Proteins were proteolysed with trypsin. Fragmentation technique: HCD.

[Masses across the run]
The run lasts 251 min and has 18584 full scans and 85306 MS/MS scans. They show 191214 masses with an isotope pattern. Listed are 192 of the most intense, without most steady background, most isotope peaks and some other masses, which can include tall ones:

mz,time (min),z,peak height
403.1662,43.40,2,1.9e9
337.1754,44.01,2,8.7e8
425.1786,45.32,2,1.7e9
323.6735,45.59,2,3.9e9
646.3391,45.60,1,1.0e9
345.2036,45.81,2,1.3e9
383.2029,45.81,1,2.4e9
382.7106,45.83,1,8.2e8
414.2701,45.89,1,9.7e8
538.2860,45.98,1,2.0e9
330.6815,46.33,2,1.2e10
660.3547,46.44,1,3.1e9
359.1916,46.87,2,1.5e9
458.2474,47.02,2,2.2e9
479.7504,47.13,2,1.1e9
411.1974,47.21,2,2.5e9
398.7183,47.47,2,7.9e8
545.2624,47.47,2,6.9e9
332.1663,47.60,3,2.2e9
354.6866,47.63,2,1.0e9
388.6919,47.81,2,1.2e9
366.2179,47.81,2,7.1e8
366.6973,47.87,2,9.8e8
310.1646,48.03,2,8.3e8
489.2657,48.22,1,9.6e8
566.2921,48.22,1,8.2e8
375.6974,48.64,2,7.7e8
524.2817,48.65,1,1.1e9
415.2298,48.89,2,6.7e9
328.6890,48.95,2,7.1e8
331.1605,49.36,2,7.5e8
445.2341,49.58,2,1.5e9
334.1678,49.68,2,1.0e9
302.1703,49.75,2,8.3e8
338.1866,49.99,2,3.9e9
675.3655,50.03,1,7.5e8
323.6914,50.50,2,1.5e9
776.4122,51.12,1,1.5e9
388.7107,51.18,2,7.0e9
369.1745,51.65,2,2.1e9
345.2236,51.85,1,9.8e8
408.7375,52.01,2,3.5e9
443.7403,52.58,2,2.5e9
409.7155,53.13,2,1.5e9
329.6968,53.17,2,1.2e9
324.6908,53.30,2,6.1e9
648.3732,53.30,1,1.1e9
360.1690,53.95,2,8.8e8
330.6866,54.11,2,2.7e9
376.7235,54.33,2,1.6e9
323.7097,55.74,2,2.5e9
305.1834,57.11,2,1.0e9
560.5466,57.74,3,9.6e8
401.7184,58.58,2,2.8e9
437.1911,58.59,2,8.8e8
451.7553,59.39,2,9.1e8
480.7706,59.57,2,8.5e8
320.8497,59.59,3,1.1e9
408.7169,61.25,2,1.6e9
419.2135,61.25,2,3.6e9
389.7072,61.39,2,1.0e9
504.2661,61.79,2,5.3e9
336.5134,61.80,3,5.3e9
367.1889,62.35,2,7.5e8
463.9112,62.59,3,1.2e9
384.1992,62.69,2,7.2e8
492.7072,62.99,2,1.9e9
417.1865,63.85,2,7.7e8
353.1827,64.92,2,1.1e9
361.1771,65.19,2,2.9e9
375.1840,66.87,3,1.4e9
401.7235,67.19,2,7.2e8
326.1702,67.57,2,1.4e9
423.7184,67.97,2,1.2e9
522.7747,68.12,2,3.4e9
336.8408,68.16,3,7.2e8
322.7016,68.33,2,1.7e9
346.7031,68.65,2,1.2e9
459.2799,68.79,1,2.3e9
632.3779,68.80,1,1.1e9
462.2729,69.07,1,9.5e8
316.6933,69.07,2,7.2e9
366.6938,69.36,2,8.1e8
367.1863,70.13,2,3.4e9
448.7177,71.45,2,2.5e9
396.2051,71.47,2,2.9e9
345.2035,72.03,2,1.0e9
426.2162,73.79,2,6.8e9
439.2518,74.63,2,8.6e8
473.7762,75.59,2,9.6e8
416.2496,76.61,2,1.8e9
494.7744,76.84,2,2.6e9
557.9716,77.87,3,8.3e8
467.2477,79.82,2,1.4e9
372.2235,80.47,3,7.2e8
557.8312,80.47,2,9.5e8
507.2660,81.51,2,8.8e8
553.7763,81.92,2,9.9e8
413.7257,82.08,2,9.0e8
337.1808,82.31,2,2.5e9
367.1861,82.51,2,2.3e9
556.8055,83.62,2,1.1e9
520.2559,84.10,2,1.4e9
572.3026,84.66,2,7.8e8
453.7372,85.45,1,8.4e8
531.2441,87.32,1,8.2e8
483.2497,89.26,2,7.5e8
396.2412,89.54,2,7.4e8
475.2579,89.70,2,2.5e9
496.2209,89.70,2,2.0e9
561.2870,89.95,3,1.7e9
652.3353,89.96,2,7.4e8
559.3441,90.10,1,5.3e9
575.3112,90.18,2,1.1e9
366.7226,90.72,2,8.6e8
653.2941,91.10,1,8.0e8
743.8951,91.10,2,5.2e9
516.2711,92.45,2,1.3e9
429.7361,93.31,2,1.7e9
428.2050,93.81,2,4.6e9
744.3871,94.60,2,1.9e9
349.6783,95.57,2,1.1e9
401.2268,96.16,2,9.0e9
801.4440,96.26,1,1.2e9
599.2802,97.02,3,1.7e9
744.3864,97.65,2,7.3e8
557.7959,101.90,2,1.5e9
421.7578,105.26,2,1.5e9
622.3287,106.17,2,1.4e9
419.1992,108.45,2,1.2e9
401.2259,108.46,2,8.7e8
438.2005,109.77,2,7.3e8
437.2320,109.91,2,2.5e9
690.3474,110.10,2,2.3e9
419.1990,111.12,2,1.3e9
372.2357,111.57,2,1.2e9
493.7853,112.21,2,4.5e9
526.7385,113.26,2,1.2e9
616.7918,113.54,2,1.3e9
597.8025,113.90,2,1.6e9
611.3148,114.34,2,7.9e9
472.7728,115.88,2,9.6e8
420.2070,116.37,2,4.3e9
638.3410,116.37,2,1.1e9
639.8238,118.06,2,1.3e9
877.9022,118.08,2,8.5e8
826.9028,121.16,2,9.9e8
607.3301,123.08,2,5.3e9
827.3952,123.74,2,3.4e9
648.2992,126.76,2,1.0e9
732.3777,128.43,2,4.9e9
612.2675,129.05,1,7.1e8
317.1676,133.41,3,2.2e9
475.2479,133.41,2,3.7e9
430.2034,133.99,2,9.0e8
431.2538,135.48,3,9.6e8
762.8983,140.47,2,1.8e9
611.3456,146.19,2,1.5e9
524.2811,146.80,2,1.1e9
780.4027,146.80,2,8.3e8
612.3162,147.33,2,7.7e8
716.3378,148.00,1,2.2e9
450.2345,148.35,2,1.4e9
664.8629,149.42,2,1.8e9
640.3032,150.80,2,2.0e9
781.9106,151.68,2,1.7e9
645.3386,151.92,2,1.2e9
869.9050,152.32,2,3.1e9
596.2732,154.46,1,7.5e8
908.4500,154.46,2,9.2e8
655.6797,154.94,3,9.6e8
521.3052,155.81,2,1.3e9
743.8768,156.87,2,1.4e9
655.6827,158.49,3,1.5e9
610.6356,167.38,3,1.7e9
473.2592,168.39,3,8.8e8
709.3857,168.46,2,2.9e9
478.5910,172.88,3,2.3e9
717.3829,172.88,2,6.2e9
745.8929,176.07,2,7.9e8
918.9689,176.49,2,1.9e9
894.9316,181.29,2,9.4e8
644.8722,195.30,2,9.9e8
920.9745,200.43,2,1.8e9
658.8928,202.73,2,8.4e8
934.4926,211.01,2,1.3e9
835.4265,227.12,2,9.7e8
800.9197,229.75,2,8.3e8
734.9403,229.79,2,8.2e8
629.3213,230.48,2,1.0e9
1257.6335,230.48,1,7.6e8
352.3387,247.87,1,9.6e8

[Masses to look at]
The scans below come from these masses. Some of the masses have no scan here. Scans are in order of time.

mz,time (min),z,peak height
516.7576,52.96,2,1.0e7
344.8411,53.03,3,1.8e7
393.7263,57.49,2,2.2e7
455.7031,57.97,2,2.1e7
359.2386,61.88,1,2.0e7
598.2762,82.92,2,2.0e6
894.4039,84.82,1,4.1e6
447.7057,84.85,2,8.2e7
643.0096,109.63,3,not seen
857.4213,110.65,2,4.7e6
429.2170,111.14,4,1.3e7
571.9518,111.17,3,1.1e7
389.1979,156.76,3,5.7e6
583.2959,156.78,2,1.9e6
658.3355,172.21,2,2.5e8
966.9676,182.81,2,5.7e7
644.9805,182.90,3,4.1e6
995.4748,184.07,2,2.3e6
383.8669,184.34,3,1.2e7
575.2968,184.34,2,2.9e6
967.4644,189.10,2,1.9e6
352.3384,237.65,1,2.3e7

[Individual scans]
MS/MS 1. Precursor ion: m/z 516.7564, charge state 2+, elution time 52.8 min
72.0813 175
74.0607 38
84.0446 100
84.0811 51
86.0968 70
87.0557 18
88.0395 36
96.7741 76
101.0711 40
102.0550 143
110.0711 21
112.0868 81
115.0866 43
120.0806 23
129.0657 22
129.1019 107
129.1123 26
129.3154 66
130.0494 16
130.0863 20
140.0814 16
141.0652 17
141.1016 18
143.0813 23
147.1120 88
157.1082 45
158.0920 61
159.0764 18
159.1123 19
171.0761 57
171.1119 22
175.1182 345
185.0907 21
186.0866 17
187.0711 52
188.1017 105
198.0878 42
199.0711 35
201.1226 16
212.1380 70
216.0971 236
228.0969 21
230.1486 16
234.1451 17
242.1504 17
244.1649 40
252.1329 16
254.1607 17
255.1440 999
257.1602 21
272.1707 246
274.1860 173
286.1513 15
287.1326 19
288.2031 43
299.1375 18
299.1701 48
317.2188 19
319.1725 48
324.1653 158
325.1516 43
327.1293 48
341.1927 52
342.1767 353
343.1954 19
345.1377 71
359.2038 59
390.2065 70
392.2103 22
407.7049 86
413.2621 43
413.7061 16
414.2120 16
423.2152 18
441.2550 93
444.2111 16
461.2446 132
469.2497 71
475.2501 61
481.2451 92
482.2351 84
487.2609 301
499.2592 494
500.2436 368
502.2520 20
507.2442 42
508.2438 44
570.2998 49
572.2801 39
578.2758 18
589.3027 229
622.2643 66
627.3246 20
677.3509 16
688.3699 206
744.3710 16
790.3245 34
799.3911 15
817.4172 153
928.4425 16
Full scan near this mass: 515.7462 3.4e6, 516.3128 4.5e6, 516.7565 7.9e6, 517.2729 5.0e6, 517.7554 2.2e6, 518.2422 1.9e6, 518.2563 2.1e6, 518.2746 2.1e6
Top candidate: NTEVQAASGR
Confidence in the match: 99%
Fragment annotation:
* 72.0813 = imm V
* 74.0607 = imm T
* 84.0446 = imm E-H2O
* 87.0557 = a1
* 101.0711 = imm Q
* 102.0550 = imm E
* 112.0868 = imm R-NH3
* 129.1123 = imm R
* 157.1082 = y1-H2O
* 158.0920 = y1-NH3
* 175.1182 = y1
* 188.1017 = a2
* 198.0878 = b2-H2O
* 199.0711 = b2-NH3
* 216.0971 = b2
* 286.1513 = y6-H2O²⁺
* 287.1326 = AASG internal
* 299.1701 = VQA internal
* 319.1725 = y3
* 327.1293 = b3-H2O
* 345.1377 = b3
* 390.2065 = y4
* 444.2111 = b4
* 461.2446 = y5
* 508.2438 = precursor-NH3²⁺
* 572.2801 = y6-NH3
* 589.3027 = y6
* 688.3699 = y7
* 799.3911 = y8-H2O
* 817.4172 = y8

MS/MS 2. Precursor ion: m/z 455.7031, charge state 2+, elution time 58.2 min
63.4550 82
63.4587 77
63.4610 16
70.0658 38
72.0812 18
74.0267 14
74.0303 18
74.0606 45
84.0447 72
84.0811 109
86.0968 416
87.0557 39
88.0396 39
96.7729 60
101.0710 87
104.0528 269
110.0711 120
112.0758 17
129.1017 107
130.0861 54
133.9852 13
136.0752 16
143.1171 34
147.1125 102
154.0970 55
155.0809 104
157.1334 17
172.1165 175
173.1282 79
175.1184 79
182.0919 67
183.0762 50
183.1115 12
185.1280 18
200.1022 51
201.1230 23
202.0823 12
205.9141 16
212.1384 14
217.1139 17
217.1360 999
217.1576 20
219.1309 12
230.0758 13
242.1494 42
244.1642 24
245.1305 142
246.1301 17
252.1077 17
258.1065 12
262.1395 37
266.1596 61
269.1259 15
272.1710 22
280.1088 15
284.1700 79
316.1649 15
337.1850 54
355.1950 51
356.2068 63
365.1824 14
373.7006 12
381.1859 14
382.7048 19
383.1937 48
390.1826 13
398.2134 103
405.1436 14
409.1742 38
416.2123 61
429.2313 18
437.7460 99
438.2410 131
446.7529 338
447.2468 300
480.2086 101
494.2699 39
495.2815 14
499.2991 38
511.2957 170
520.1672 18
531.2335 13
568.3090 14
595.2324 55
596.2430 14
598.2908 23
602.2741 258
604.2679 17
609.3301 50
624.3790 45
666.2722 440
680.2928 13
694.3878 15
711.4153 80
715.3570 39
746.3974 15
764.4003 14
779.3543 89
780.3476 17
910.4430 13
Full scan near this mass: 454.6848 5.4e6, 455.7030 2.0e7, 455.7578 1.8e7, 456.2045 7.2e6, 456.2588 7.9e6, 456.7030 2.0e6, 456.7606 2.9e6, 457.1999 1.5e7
Top candidate: MIADAM(ox)DK
Confidence in the match: 99%
Fragment annotation:
* 84.0811 = imm K-NH3
* 86.0968 = imm L/I
* 88.0396 = imm D
* 104.0528 = imm M
* 129.1017 = y1-H2O
* 130.0861 = y1-NH3
* 147.1125 = y1
* 217.1360 = a2
* 245.1305 = b2
* 258.1065 = ADA internal
* 262.1395 = y2
* 316.1649 = b3
* 390.1826 = y7²⁺
* 405.1436 = ADAM(ox) internal
* 409.1742 = y3
* 416.2123 = y4-CH4SO
* 480.2086 = y4
* 595.2324 = y5
* 602.2741 = y6-CH4SO
* 666.2722 = y6
* 715.3570 = y7-CH4SO
* 779.3543 = y7

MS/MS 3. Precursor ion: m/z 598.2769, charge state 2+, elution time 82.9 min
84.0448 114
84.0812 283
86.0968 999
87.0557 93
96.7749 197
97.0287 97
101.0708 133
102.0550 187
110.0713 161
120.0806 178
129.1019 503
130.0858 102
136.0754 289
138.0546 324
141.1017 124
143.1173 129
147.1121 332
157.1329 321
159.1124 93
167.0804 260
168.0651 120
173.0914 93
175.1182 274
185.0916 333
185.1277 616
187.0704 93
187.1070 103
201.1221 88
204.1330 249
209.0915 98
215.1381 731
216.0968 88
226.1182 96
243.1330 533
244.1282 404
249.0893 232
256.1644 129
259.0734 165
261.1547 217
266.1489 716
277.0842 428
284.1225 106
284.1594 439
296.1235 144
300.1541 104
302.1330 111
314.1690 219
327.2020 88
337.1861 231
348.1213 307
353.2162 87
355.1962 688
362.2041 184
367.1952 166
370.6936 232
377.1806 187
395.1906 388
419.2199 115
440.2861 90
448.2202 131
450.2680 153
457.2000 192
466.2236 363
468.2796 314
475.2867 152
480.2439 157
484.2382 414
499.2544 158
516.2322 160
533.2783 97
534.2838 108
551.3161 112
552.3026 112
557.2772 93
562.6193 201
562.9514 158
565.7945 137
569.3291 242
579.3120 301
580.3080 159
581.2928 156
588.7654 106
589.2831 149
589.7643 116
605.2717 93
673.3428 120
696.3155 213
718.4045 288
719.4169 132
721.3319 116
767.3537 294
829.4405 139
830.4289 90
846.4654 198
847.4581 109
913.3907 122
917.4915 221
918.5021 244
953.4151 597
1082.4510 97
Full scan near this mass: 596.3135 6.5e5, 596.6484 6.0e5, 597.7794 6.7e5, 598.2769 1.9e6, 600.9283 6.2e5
Top candidate: LEGEAN(deam)DYVGK
Confidence in the match: 98%
Fragment annotation:
* 84.0448 = imm E-H2O
* 84.0812 = imm K-NH3
* 86.0968 = imm L/I
* 102.0550 = imm E
* 129.1019 = y1-H2O
* 130.0858 = y1-NH3
* 136.0754 = imm Y
* 147.1121 = y1
* 187.1070 = y2-NH3
* 204.1330 = y2
* 215.1381 = a2
* 243.1330 = b2
* 300.1541 = b3
* 581.2928 = y5
* 589.7643 = precursor-NH3²⁺
* 696.3155 = y6
* 767.3537 = y7
* 953.4151 = y9
* 1082.4510 = y10

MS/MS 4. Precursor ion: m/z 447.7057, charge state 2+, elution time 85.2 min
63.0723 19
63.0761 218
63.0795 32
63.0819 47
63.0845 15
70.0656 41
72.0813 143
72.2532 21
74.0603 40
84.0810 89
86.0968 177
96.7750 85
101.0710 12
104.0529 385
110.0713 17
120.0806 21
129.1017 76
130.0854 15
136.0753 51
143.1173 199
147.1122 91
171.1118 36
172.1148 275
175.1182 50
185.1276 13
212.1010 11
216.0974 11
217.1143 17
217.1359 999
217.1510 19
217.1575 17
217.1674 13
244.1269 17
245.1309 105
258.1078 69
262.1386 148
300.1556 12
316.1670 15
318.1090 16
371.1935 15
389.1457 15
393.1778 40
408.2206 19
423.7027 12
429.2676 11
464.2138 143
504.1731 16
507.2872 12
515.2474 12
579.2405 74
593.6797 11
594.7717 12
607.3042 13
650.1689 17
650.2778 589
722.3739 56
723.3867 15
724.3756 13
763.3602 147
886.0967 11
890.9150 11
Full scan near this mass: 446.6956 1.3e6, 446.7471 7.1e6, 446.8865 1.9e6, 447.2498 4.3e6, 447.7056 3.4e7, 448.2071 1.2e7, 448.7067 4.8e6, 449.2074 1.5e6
Compared with scan 2, this peptide measures about 15.99 Da lighter. Recurring here: that scan's b2, b3, y1 and y2. Moved by the same mass: that scan's y3 to 393.1778, y4 to 464.2138, y5 to 579.2405, y6 to 650.2778, y7 to 763.3602.
Top candidate: MIADAMDK
Confidence in the match: 99%
Fragment annotation:
* 84.0810 = imm K-NH3
* 86.0968 = imm L/I
* 104.0529 = imm M
* 129.1017 = y1-H2O
* 130.0854 = y1-NH3
* 147.1122 = y1
* 185.1276 = IA internal
* 217.1359 = a2
* 244.1269 = y2-H2O
* 245.1309 = b2
* 258.1078 = ADA internal
* 262.1386 = y2
* 300.1556 = IAD internal
* 316.1670 = b3
* 318.1090 = DAM internal
* 389.1457 = ADAM internal
* 393.1778 = y3
* 464.2138 = y4
* 579.2405 = y5
* 650.2778 = y6
* 763.3602 = y7

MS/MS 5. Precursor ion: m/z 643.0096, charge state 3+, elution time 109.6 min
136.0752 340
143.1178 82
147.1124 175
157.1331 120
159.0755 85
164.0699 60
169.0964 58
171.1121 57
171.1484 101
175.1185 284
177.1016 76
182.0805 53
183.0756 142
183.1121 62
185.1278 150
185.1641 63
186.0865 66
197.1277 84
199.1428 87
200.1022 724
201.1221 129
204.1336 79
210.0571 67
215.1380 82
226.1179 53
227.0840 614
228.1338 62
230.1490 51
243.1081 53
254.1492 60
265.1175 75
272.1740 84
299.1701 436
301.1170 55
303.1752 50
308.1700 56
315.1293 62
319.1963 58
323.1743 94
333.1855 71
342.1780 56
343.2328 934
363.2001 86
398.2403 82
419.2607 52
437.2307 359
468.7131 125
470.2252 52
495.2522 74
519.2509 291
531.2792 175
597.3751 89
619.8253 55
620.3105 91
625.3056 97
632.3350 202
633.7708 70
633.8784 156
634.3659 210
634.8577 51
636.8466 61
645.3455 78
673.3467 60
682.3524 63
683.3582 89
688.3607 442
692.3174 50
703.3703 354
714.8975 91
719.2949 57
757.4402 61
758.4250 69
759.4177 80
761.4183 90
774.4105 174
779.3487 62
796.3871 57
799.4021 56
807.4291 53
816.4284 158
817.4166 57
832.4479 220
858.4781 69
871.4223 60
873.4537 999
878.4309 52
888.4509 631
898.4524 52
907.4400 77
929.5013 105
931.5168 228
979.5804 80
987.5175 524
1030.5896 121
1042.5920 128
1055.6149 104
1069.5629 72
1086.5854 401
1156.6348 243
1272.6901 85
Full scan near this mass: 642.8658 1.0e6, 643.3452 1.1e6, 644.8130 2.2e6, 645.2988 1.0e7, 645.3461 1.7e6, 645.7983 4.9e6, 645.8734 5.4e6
Top candidate: IAENAGVNGAVVAENVK(cam)SK
Confidence in the match: 35%
Not ruled out: other, 65%
Fragment annotation:
* 147.1124 = y1
* 157.1331 = a2
* 185.1278 = b2
* 419.2607 = y3
* 636.8466 = y12²⁺
* 714.8975 = y14²⁺
* 761.4183 = y6
* 807.4291 = y16²⁺
* 832.4479 = y7
* 931.5168 = y8
* 1030.5896 = y9
* 1272.6901 = y12

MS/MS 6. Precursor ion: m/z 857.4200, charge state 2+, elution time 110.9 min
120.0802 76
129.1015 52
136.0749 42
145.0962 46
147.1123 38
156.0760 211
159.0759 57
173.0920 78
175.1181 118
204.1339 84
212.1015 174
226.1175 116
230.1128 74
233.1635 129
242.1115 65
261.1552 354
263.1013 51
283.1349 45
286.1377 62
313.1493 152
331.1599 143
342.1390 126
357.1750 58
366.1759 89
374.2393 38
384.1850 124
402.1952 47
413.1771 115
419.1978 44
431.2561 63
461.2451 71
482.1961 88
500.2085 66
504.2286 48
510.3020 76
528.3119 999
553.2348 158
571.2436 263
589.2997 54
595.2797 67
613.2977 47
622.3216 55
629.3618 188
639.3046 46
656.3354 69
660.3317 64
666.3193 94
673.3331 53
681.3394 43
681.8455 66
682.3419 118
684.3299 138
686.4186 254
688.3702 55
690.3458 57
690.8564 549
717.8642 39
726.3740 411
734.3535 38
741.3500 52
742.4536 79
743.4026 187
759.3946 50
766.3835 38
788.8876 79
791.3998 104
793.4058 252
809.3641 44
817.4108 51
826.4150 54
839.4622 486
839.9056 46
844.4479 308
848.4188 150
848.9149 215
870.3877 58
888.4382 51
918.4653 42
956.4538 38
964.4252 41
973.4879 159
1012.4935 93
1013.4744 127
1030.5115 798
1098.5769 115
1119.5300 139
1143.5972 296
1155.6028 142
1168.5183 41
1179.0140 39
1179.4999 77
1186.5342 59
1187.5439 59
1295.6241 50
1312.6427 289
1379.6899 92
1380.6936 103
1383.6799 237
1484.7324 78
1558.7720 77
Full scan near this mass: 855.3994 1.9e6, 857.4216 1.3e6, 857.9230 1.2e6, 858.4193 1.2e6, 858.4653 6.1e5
Top candidate: FDAPQGPIEVRPNHH
Confidence in the match: 99%
Fragment annotation:
* 120.0802 = imm F
* 156.0760 = y1
* 263.1013 = b2
* 413.1771 = b4-H2O
* 504.2286 = y4
* 660.3317 = y5
* 681.8455 = y12-H2O²⁺
* 682.3419 = y12-NH3²⁺
* 690.8564 = y12²⁺
* 717.8642 = y13-NH3²⁺
* 726.3740 = y13²⁺
* 759.3946 = y6
* 826.4150 = b8
* 848.4188 = precursor-H2O²⁺
* 848.9149 = precursor-NH3²⁺
* 888.4382 = y7
* 1098.5769 = y9
* 1155.6028 = y10
* 1380.6936 = y12
* 1558.7720 = b14

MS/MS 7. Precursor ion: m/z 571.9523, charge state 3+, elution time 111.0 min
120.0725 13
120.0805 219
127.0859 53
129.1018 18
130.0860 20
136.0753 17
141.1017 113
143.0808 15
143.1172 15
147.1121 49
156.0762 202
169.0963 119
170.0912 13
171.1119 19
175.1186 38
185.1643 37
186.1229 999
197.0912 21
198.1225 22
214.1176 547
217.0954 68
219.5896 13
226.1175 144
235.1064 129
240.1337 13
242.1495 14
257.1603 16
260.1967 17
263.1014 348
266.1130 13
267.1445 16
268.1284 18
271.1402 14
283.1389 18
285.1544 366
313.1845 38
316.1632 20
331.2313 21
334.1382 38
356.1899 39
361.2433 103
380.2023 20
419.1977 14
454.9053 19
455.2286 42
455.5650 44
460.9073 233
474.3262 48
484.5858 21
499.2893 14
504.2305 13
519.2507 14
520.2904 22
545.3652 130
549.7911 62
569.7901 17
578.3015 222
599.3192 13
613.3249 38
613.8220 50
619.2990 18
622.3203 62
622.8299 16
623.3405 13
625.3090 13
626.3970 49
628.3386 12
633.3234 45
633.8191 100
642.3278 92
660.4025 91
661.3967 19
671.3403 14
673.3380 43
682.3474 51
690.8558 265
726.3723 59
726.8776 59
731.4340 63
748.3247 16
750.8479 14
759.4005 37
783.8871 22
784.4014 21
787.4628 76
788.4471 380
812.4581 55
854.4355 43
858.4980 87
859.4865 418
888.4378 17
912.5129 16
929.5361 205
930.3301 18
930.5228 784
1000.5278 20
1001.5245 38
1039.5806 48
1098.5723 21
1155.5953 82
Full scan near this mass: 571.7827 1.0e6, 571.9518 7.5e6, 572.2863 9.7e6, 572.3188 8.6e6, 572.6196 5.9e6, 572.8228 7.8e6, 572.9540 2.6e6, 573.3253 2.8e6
The same neutral mass as scan 6, in a different charge state and at about the same time. Recurring here: that scan's y1, y4, y6, y7, y9, y10, y12²⁺ and y13²⁺.
Top candidate: FDAPQGPIEVRPNHH
Confidence in the match: 99%
Fragment annotation:
* 120.0805 = imm F
* 156.0762 = y1
* 235.1064 = a2
* 263.1014 = b2
* 283.1389 = PQG internal
* 334.1382 = b3
* 380.2023 = y6²⁺
* 460.9073 = y12³⁺
* 484.5858 = y13³⁺
* 504.2305 = y4
* 549.7911 = y9²⁺
* 569.7901 = y10-NH3²⁺
* 578.3015 = y10²⁺
* 622.3203 = PQGPIE internal
* 633.3234 = y11-H2O²⁺
* 633.8191 = y11-NH3²⁺
* 642.3278 = y11²⁺
* 682.3474 = y12-NH3²⁺
* 690.8558 = y12²⁺
* 726.3723 = y13²⁺
* 726.8776 = y13²⁺ iso1
* 759.4005 = y6
* 783.8871 = y14²⁺
* 888.4378 = y7
* 1001.5245 = y8
* 1098.5723 = y9
* 1155.5953 = y10

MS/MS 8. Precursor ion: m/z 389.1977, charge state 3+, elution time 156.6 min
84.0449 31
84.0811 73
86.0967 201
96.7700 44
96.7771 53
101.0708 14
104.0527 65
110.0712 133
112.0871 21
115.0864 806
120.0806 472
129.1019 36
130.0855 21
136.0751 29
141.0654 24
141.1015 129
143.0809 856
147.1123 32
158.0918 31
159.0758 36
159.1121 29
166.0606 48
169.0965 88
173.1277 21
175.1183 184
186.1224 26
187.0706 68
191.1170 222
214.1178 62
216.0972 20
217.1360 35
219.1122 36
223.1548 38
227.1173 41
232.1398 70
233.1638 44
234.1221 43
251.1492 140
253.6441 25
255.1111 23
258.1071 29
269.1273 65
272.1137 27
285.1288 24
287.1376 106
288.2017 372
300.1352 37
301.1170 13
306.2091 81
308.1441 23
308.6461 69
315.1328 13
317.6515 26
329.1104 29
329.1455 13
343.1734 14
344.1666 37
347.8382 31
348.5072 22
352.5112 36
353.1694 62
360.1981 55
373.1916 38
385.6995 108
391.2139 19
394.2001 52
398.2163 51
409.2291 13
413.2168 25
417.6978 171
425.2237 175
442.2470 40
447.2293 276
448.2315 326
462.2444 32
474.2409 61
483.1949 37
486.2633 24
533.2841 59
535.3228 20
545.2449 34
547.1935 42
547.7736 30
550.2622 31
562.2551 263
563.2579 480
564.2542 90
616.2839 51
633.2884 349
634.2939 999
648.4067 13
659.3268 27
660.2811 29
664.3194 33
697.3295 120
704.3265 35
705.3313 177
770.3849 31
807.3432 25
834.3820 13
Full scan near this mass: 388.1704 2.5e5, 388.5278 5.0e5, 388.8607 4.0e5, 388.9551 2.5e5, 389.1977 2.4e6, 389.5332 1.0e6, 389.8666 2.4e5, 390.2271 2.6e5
Top candidate: AFLHFM(ox)DLR
Confidence in the match: 99%
Fragment annotation:
* 86.0967 = imm L/I
* 104.0527 = imm M
* 110.0712 = imm H
* 112.0871 = imm R-NH3
* 120.0806 = imm F
* 158.0918 = y1-NH3
* 175.1183 = y1
* 191.1170 = a2
* 219.1122 = b2
* 288.2017 = y2
* 385.6995 = y6-CH4SO²⁺
* 398.2163 = FLH internal
* 417.6978 = y6²⁺
* 474.2409 = y7²⁺
* 486.2633 = y4-CH4SO
* 547.1935 = HFM(ox)D internal
* 547.7736 = y8²⁺
* 550.2622 = y4
* 697.3295 = y5
* 834.3820 = y6

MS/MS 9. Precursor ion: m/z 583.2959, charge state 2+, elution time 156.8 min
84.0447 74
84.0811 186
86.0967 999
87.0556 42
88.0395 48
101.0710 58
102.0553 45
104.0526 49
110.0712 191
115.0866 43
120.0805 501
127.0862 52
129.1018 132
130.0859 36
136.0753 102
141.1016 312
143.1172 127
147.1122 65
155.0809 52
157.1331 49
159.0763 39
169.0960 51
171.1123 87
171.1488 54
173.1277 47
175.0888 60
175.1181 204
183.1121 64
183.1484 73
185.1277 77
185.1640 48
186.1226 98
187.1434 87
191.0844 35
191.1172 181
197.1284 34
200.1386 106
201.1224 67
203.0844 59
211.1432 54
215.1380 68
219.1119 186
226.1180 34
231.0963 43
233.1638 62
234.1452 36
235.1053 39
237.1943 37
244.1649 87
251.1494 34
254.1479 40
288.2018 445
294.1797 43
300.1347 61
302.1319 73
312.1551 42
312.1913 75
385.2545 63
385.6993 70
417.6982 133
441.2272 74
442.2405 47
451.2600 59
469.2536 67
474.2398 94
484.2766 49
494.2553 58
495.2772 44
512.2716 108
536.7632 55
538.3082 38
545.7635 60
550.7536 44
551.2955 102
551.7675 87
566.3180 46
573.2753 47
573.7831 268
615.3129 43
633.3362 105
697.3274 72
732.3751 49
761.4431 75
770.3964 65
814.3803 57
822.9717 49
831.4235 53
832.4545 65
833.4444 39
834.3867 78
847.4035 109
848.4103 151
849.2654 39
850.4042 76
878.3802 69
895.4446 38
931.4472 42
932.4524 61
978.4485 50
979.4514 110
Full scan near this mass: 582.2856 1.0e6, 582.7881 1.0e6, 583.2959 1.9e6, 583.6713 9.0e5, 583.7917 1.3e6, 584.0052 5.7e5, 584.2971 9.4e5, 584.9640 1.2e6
Same neutral mass as scan 8, at another charge and at about the same time. Recurring here: scan 8's b2, y1, y2, y5, y6, y6²⁺ and y7²⁺.
Top candidate: AFLHFM(ox)DLR
Confidence in the match: 98%
Fragment annotation:
* 86.0967 = imm L/I
* 88.0395 = imm D
* 104.0526 = imm M
* 110.0712 = imm H
* 120.0805 = imm F
* 175.1181 = y1
* 191.1172 = a2
* 219.1119 = b2
* 288.2018 = y2
* 385.6993 = y6-CH4SO²⁺
* 417.6982 = y6²⁺
* 442.2405 = y7-CH4SO²⁺
* 469.2536 = b4
* 474.2398 = y7²⁺
* 551.2955 = precursor-CH4SO²⁺
* 633.3362 = y5-CH4SO
* 697.3274 = y5
* 814.3803 = b7-CH4SO
* 834.3867 = y6
* 878.3802 = b7

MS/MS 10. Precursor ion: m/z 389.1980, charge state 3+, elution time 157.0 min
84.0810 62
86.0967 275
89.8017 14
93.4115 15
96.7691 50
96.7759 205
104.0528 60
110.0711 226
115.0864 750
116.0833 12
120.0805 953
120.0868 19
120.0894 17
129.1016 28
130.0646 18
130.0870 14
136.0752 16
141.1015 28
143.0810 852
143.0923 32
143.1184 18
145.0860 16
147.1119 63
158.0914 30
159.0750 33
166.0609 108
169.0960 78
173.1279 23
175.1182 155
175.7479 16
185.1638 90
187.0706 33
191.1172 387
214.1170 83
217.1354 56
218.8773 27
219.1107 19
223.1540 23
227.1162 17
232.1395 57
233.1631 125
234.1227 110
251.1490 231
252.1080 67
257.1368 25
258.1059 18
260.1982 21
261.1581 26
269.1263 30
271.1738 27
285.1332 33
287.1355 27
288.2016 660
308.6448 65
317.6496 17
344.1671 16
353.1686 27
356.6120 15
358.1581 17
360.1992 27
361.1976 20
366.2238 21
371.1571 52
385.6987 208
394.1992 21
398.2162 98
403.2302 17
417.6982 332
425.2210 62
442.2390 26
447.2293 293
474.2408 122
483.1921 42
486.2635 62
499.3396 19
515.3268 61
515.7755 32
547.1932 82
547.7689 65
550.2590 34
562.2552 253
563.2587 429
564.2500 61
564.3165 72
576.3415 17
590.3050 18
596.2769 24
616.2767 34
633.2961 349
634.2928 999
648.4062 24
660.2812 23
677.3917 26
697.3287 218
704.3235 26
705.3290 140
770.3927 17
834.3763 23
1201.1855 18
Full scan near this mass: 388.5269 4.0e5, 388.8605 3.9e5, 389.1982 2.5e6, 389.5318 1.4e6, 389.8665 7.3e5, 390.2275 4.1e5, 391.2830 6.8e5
Same precursor as scan 8 and at about the same time. Shared peaks include that scan's y1, y2, y4, y5, y6, y6²⁺, y7²⁺ and y8²⁺.
Top candidate: AFLHFM(ox)DLR
Confidence in the match: 99%
Fragment annotation:
* 86.0967 = imm L/I
* 104.0528 = imm M
* 110.0711 = imm H
* 120.0805 = imm F
* 158.0914 = y1-NH3
* 175.1182 = y1
* 191.1172 = a2
* 219.1107 = b2
* 271.1738 = y2-NH3
* 288.2016 = y2
* 385.6987 = y6-CH4SO²⁺
* 398.2162 = FLH internal
* 403.2302 = y3
* 417.6982 = y6²⁺
* 442.2390 = y7-CH4SO²⁺
* 474.2408 = y7²⁺
* 486.2635 = y4-CH4SO
* 515.7755 = y8-CH4SO²⁺
* 547.1932 = HFM(ox)D internal
* 547.7689 = y8²⁺
* 550.2590 = y4
* 697.3287 = y5
* 770.3927 = y6-CH4SO
* 834.3763 = y6

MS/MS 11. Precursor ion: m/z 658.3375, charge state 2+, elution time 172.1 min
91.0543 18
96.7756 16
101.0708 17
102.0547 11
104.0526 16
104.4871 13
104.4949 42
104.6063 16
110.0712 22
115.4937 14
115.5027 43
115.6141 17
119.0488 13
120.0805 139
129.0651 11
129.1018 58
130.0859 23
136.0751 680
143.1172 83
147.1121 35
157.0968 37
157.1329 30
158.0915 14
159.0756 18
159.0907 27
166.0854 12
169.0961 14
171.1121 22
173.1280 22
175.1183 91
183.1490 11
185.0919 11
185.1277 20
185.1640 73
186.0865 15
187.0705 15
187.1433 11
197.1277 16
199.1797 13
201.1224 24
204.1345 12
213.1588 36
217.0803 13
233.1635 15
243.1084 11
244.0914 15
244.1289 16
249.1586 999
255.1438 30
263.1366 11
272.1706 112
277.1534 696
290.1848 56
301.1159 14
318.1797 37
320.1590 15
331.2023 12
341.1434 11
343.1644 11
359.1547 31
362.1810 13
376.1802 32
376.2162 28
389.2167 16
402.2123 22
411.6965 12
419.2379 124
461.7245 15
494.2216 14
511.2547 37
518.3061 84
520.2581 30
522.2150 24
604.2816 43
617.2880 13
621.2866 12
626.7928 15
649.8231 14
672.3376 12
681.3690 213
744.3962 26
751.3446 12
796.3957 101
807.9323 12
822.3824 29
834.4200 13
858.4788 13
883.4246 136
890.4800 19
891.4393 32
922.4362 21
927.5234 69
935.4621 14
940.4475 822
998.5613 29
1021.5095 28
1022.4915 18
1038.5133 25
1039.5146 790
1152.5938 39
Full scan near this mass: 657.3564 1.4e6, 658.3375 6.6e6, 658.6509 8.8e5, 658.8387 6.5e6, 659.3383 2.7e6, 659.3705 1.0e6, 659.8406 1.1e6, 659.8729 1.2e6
Top candidate: YLVGSDYVFPR
Confidence in the match: 99%
Fragment annotation:
* 120.0805 = imm F
* 129.1018 = VG-CO internal
* 136.0751 = imm Y
* 157.0968 = VG internal
* 158.0915 = y1-NH3
* 175.1183 = y1
* 185.1640 = LV-CO internal
* 213.1588 = LV internal
* 244.1289 = VGS internal
* 249.1586 = a2
* 255.1438 = y2-NH3
* 263.1366 = YV internal
* 272.1706 = y2
* 277.1534 = b2
* 359.1547 = VGSD internal
* 402.2123 = y3-NH3
* 419.2379 = y3
* 461.7245 = y8-H2O²⁺
* 511.2547 = y9-H2O²⁺
* 518.3061 = y4
* 520.2581 = y9²⁺
* 617.2880 = b6-H2O
* 649.8231 = precursor-NH3²⁺
* 681.3690 = y5
* 796.3957 = y6
* 883.4246 = y7
* 922.4362 = y8-H2O
* 940.4475 = y8
* 1021.5095 = y9-H2O
* 1022.4915 = y9-NH3
* 1039.5146 = y9
* 1152.5938 = y10

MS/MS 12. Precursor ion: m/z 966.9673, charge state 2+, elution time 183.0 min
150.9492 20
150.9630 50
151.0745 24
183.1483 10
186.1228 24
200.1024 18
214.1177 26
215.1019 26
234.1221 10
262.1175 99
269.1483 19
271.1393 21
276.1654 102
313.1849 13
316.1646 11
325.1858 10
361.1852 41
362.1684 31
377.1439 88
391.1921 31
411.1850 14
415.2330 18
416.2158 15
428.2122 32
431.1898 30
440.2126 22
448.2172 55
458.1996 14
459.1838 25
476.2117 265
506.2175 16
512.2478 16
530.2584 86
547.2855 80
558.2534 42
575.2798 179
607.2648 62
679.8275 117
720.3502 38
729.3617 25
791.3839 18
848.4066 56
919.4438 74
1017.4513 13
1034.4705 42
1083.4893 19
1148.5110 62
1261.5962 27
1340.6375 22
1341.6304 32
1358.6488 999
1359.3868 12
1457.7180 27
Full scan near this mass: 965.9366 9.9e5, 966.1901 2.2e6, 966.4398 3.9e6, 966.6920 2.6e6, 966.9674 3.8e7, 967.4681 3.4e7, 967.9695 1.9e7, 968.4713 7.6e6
Top candidate: VDFNVPLNDAGAITDDTR
Confidence in the match: 99%
Fragment annotation:
* 186.1228 = NV-CO internal
* 200.1024 = AGA internal
* 214.1177 = NV internal
* 215.1019 = b2
* 234.1221 = FN-CO internal
* 262.1175 = FN internal
* 276.1654 = y2
* 313.1849 = AGAI internal
* 325.1858 = PLN internal
* 361.1852 = FNV internal
* 362.1684 = b3
* 377.1439 = DFN internal
* 391.1921 = y3
* 440.2126 = PLND internal
* 448.2172 = a4
* 458.1996 = b4-H2O
* 459.1838 = b4-NH3
* 476.2117 = b4
* 506.2175 = y4
* 547.2855 = a5
* 558.2534 = b5-NH3
* 575.2798 = b5
* 607.2648 = y5
* 679.8275 = y13²⁺
* 720.3502 = y6
* 729.3617 = y14²⁺
* 791.3839 = y7
* 848.4066 = y8
* 919.4438 = y9
* 1017.4513 = y10-NH3
* 1034.4705 = y10
* 1148.5110 = y11
* 1261.5962 = y12
* 1340.6375 = y13-H2O
* 1341.6304 = y13-NH3
* 1358.6488 = y13
* 1457.7180 = y14

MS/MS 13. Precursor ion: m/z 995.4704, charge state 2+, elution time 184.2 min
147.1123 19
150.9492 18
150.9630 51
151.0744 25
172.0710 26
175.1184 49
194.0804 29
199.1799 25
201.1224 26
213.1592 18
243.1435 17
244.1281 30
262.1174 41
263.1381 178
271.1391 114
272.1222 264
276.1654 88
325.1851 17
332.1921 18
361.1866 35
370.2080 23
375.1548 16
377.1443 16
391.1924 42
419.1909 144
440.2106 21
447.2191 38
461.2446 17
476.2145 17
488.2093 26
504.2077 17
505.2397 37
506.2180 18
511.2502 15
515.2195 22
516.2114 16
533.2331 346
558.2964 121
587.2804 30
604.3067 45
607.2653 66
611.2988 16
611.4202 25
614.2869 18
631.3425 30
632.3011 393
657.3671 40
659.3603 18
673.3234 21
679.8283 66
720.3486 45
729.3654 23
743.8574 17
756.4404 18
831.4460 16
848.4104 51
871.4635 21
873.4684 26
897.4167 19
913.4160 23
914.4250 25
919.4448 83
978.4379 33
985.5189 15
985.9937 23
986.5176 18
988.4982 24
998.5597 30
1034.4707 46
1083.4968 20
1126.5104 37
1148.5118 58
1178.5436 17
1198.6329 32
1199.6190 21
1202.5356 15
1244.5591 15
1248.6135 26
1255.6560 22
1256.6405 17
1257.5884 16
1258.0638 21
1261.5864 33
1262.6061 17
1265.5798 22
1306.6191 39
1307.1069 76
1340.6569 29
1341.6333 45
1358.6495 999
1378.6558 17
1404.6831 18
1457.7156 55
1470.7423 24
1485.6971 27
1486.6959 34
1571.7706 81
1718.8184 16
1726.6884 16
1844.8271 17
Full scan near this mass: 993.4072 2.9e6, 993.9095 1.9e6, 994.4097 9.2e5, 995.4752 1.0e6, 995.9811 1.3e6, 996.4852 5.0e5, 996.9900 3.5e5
Top candidate: (cam)-VDFNVPLNDAGAITDDTR
Confidence in the match: 35%
Not ruled out: other, 65%
Fragment annotation:
* 175.1184 = y1
* 244.1281 = a2
* 262.1174 = FN internal
* 272.1222 = b2
* 276.1654 = y2
* 325.1851 = PLN internal
* 361.1866 = FNV internal
* 377.1443 = DFN internal
* 391.1924 = y3
* 419.1909 = b3
* 440.2106 = PLND internal
* 476.2145 = DFNV internal
* 488.2093 = y4-H2O
* 505.2397 = a4
* 506.2180 = y4
* 511.2502 = PLNDA internal
* 515.2195 = b4-H2O
* 516.2114 = b4-NH3
* 533.2331 = b4
* 604.3067 = a5
* 607.2653 = y5
* 614.2869 = b5-H2O
* 632.3011 = b5
* 679.8283 = y13²⁺
* 720.3486 = y6
* 848.4104 = y8
* 919.4448 = y9
* 1034.4707 = y10
* 1148.5118 = y11
* 1244.5591 = y12-NH3
* 1261.5864 = y12
* 1341.6333 = y13-NH3
* 1358.6495 = y13
* 1457.7156 = y14
* 1571.7706 = y15
* 1718.8184 = y16

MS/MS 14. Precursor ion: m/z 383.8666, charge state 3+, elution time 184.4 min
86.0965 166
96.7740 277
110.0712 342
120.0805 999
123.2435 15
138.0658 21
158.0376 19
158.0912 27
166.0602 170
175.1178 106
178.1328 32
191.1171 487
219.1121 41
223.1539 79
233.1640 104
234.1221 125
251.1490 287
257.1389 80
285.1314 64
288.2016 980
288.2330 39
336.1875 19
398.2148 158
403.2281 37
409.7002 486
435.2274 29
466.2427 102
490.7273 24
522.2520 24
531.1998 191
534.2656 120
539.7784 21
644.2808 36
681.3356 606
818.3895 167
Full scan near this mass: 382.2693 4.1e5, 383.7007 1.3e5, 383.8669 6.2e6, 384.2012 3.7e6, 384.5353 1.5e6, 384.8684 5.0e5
Relative to scan 8, this peptide measures about 15.99 Da lighter. The peaks in common include that scan's b2, y1 and y2. Shifted by that mass, divided by the ion's charge: that scan's y4 to 534.2656, y5 to 681.3356, y6 to 818.3895, y6²⁺ to 409.7002, y7²⁺ to 466.2427.
Top candidate: AFLHFMDLR
Confidence in the match: 99%
Fragment annotation:
* 86.0965 = imm L/I
* 110.0712 = imm H
* 120.0805 = imm F
* 158.0912 = y1-NH3
* 175.1178 = y1
* 191.1171 = a2
* 219.1121 = b2
* 223.1539 = LH-CO internal
* 251.1490 = LH internal
* 257.1389 = HF-CO internal
* 285.1314 = HF internal
* 288.2016 = y2
* 398.2148 = FLH internal
* 403.2281 = y3
* 409.7002 = y6²⁺
* 466.2427 = y7²⁺
* 531.1998 = HFMD internal
* 534.2656 = y4
* 539.7784 = y8²⁺
* 681.3356 = y5
* 818.3895 = y6

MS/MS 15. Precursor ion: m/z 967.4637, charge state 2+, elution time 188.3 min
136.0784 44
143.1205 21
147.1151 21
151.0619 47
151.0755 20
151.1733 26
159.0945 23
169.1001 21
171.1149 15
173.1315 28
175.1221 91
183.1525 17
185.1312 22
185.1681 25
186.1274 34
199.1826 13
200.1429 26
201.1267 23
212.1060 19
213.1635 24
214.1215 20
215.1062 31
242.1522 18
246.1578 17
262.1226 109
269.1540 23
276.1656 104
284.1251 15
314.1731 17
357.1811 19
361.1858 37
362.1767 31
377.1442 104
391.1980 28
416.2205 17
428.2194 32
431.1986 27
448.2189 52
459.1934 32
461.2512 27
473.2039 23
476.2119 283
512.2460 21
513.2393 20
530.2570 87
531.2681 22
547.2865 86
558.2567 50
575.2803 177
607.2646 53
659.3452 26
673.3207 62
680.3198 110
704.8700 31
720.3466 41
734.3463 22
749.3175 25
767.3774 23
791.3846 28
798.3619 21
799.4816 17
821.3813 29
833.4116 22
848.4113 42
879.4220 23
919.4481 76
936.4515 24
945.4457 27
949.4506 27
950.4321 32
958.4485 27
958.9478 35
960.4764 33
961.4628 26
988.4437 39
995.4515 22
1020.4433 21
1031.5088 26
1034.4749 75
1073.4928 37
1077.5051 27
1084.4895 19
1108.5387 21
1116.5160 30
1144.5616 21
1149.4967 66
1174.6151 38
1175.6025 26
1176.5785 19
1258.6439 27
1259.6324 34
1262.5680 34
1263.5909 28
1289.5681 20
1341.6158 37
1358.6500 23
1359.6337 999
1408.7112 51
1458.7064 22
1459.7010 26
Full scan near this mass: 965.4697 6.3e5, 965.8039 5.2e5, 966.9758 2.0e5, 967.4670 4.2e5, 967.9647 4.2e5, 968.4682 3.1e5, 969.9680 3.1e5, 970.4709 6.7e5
Compared with scan 12, the neutral mass is about 0.99 Da heavier. The peaks in common include that scan's y2, y3, y5, y6, y7, y8, y9 and y10. Shifted by that mass, divided by the ion's charge: scan 12's y11 to 1149.4967, y12 to 1262.5680, y13 to 1359.6337, y13²⁺ to 680.3198, y14 to 1458.7064.
Top candidate: VDFNVPLN(deam)DAGAITDDTR
Confidence in the match: 99%
Fragment annotation:
* 175.1221 = y1
* 215.1062 = b2
* 276.1656 = y2
* 361.1858 = FNV internal
* 362.1767 = b3
* 377.1442 = DFN internal
* 391.1980 = y3
* 448.2189 = a4
* 459.1934 = b4-NH3
* 476.2119 = b4
* 547.2865 = a5
* 558.2567 = b5-NH3
* 575.2803 = b5
* 607.2646 = y5
* 680.3198 = y13²⁺
* 720.3466 = y6
* 791.3846 = y7
* 848.4113 = y8
* 919.4481 = y9
* 958.4485 = precursor-H2O²⁺
* 958.9478 = precursor-NH3²⁺
* 1034.4749 = y10
* 1149.4967 = y11
* 1262.5680 = y12
* 1341.6158 = y13-H2O
* 1359.6337 = y13
* 1458.7064 = y14
* 1459.7010 = y14 iso1

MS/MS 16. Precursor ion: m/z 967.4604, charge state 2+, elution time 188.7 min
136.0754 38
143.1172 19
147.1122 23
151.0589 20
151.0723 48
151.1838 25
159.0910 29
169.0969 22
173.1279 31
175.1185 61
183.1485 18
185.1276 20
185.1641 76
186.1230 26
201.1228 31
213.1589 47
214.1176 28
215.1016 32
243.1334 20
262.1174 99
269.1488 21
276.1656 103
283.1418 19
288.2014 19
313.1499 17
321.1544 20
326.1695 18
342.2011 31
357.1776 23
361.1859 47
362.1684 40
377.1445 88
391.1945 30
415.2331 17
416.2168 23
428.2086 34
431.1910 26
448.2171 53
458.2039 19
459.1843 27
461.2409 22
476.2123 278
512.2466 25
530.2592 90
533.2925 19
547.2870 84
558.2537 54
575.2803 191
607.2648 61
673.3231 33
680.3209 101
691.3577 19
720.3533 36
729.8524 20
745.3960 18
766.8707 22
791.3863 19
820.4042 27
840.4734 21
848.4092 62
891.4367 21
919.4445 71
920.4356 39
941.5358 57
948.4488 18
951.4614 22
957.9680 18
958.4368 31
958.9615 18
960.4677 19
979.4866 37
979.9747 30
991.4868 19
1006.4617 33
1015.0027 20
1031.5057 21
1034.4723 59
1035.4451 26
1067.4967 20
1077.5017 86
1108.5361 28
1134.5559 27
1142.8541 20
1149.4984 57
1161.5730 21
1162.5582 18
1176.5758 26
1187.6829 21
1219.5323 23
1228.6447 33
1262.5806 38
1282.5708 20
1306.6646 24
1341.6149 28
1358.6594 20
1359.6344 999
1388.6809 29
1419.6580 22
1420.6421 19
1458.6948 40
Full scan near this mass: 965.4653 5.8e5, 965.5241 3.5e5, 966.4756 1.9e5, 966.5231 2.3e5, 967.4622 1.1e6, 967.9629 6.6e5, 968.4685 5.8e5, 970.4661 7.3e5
Same precursor as scan 15 and at about the same time. The peaks in common include that scan's y8, y9, y10, y11, y12, y13, y13²⁺ and y14.
Top candidate: VDFNVPLN(deam)DAGAITDDTR
Confidence in the match: 99%
Fragment annotation:
* 175.1185 = y1
* 185.1276 = AI internal
* 186.1230 = NV-CO internal
* 214.1176 = NV internal
* 215.1016 = b2
* 262.1174 = FN internal
* 276.1656 = y2
* 326.1695 = PLN(deam) internal
* 361.1859 = FNV internal
* 362.1684 = b3
* 377.1445 = DFN internal
* 391.1945 = y3
* 448.2171 = a4
* 458.2039 = b4-H2O
* 459.1843 = b4-NH3
* 476.2123 = b4
* 547.2870 = a5
* 558.2537 = b5-NH3
* 575.2803 = b5
* 607.2648 = y5
* 680.3209 = y13²⁺
* 720.3533 = y6
* 729.8524 = y14²⁺
* 791.3863 = y7
* 848.4092 = y8
* 919.4445 = y9
* 1034.4723 = y10
* 1149.4984 = y11
* 1262.5806 = y12
* 1341.6149 = y13-H2O
* 1359.6344 = y13
* 1458.6948 = y14

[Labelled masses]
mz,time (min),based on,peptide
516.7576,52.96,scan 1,NTEVQAASGR
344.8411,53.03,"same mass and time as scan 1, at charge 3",NTEVQAASGR
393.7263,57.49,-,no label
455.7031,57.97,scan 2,MIADAM(ox)DK
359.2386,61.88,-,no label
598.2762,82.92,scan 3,LEGEAN(deam)DYVGK
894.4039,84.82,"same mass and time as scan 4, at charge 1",MIADAMDK
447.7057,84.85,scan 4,MIADAMDK
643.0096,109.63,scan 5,IAENAGVNGAVVAENVK(cam)SK (only a guess)
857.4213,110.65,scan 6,FDAPQGPIEVRPNHH
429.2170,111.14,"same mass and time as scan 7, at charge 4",FDAPQGPIEVRPNHH
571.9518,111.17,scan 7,FDAPQGPIEVRPNHH
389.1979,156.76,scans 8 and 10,AFLHFM(ox)DLR
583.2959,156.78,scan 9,AFLHFM(ox)DLR
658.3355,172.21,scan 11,YLVGSDYVFPR
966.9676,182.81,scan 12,VDFNVPLNDAGAITDDTR
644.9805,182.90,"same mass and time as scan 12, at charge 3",VDFNVPLNDAGAITDDTR
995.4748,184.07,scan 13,(cam)-VDFNVPLNDAGAITDDTR (only a guess)
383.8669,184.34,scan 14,AFLHFMDLR
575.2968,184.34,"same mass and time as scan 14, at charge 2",AFLHFMDLR
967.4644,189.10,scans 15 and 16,VDFNVPLN(deam)DAGAITDDTR
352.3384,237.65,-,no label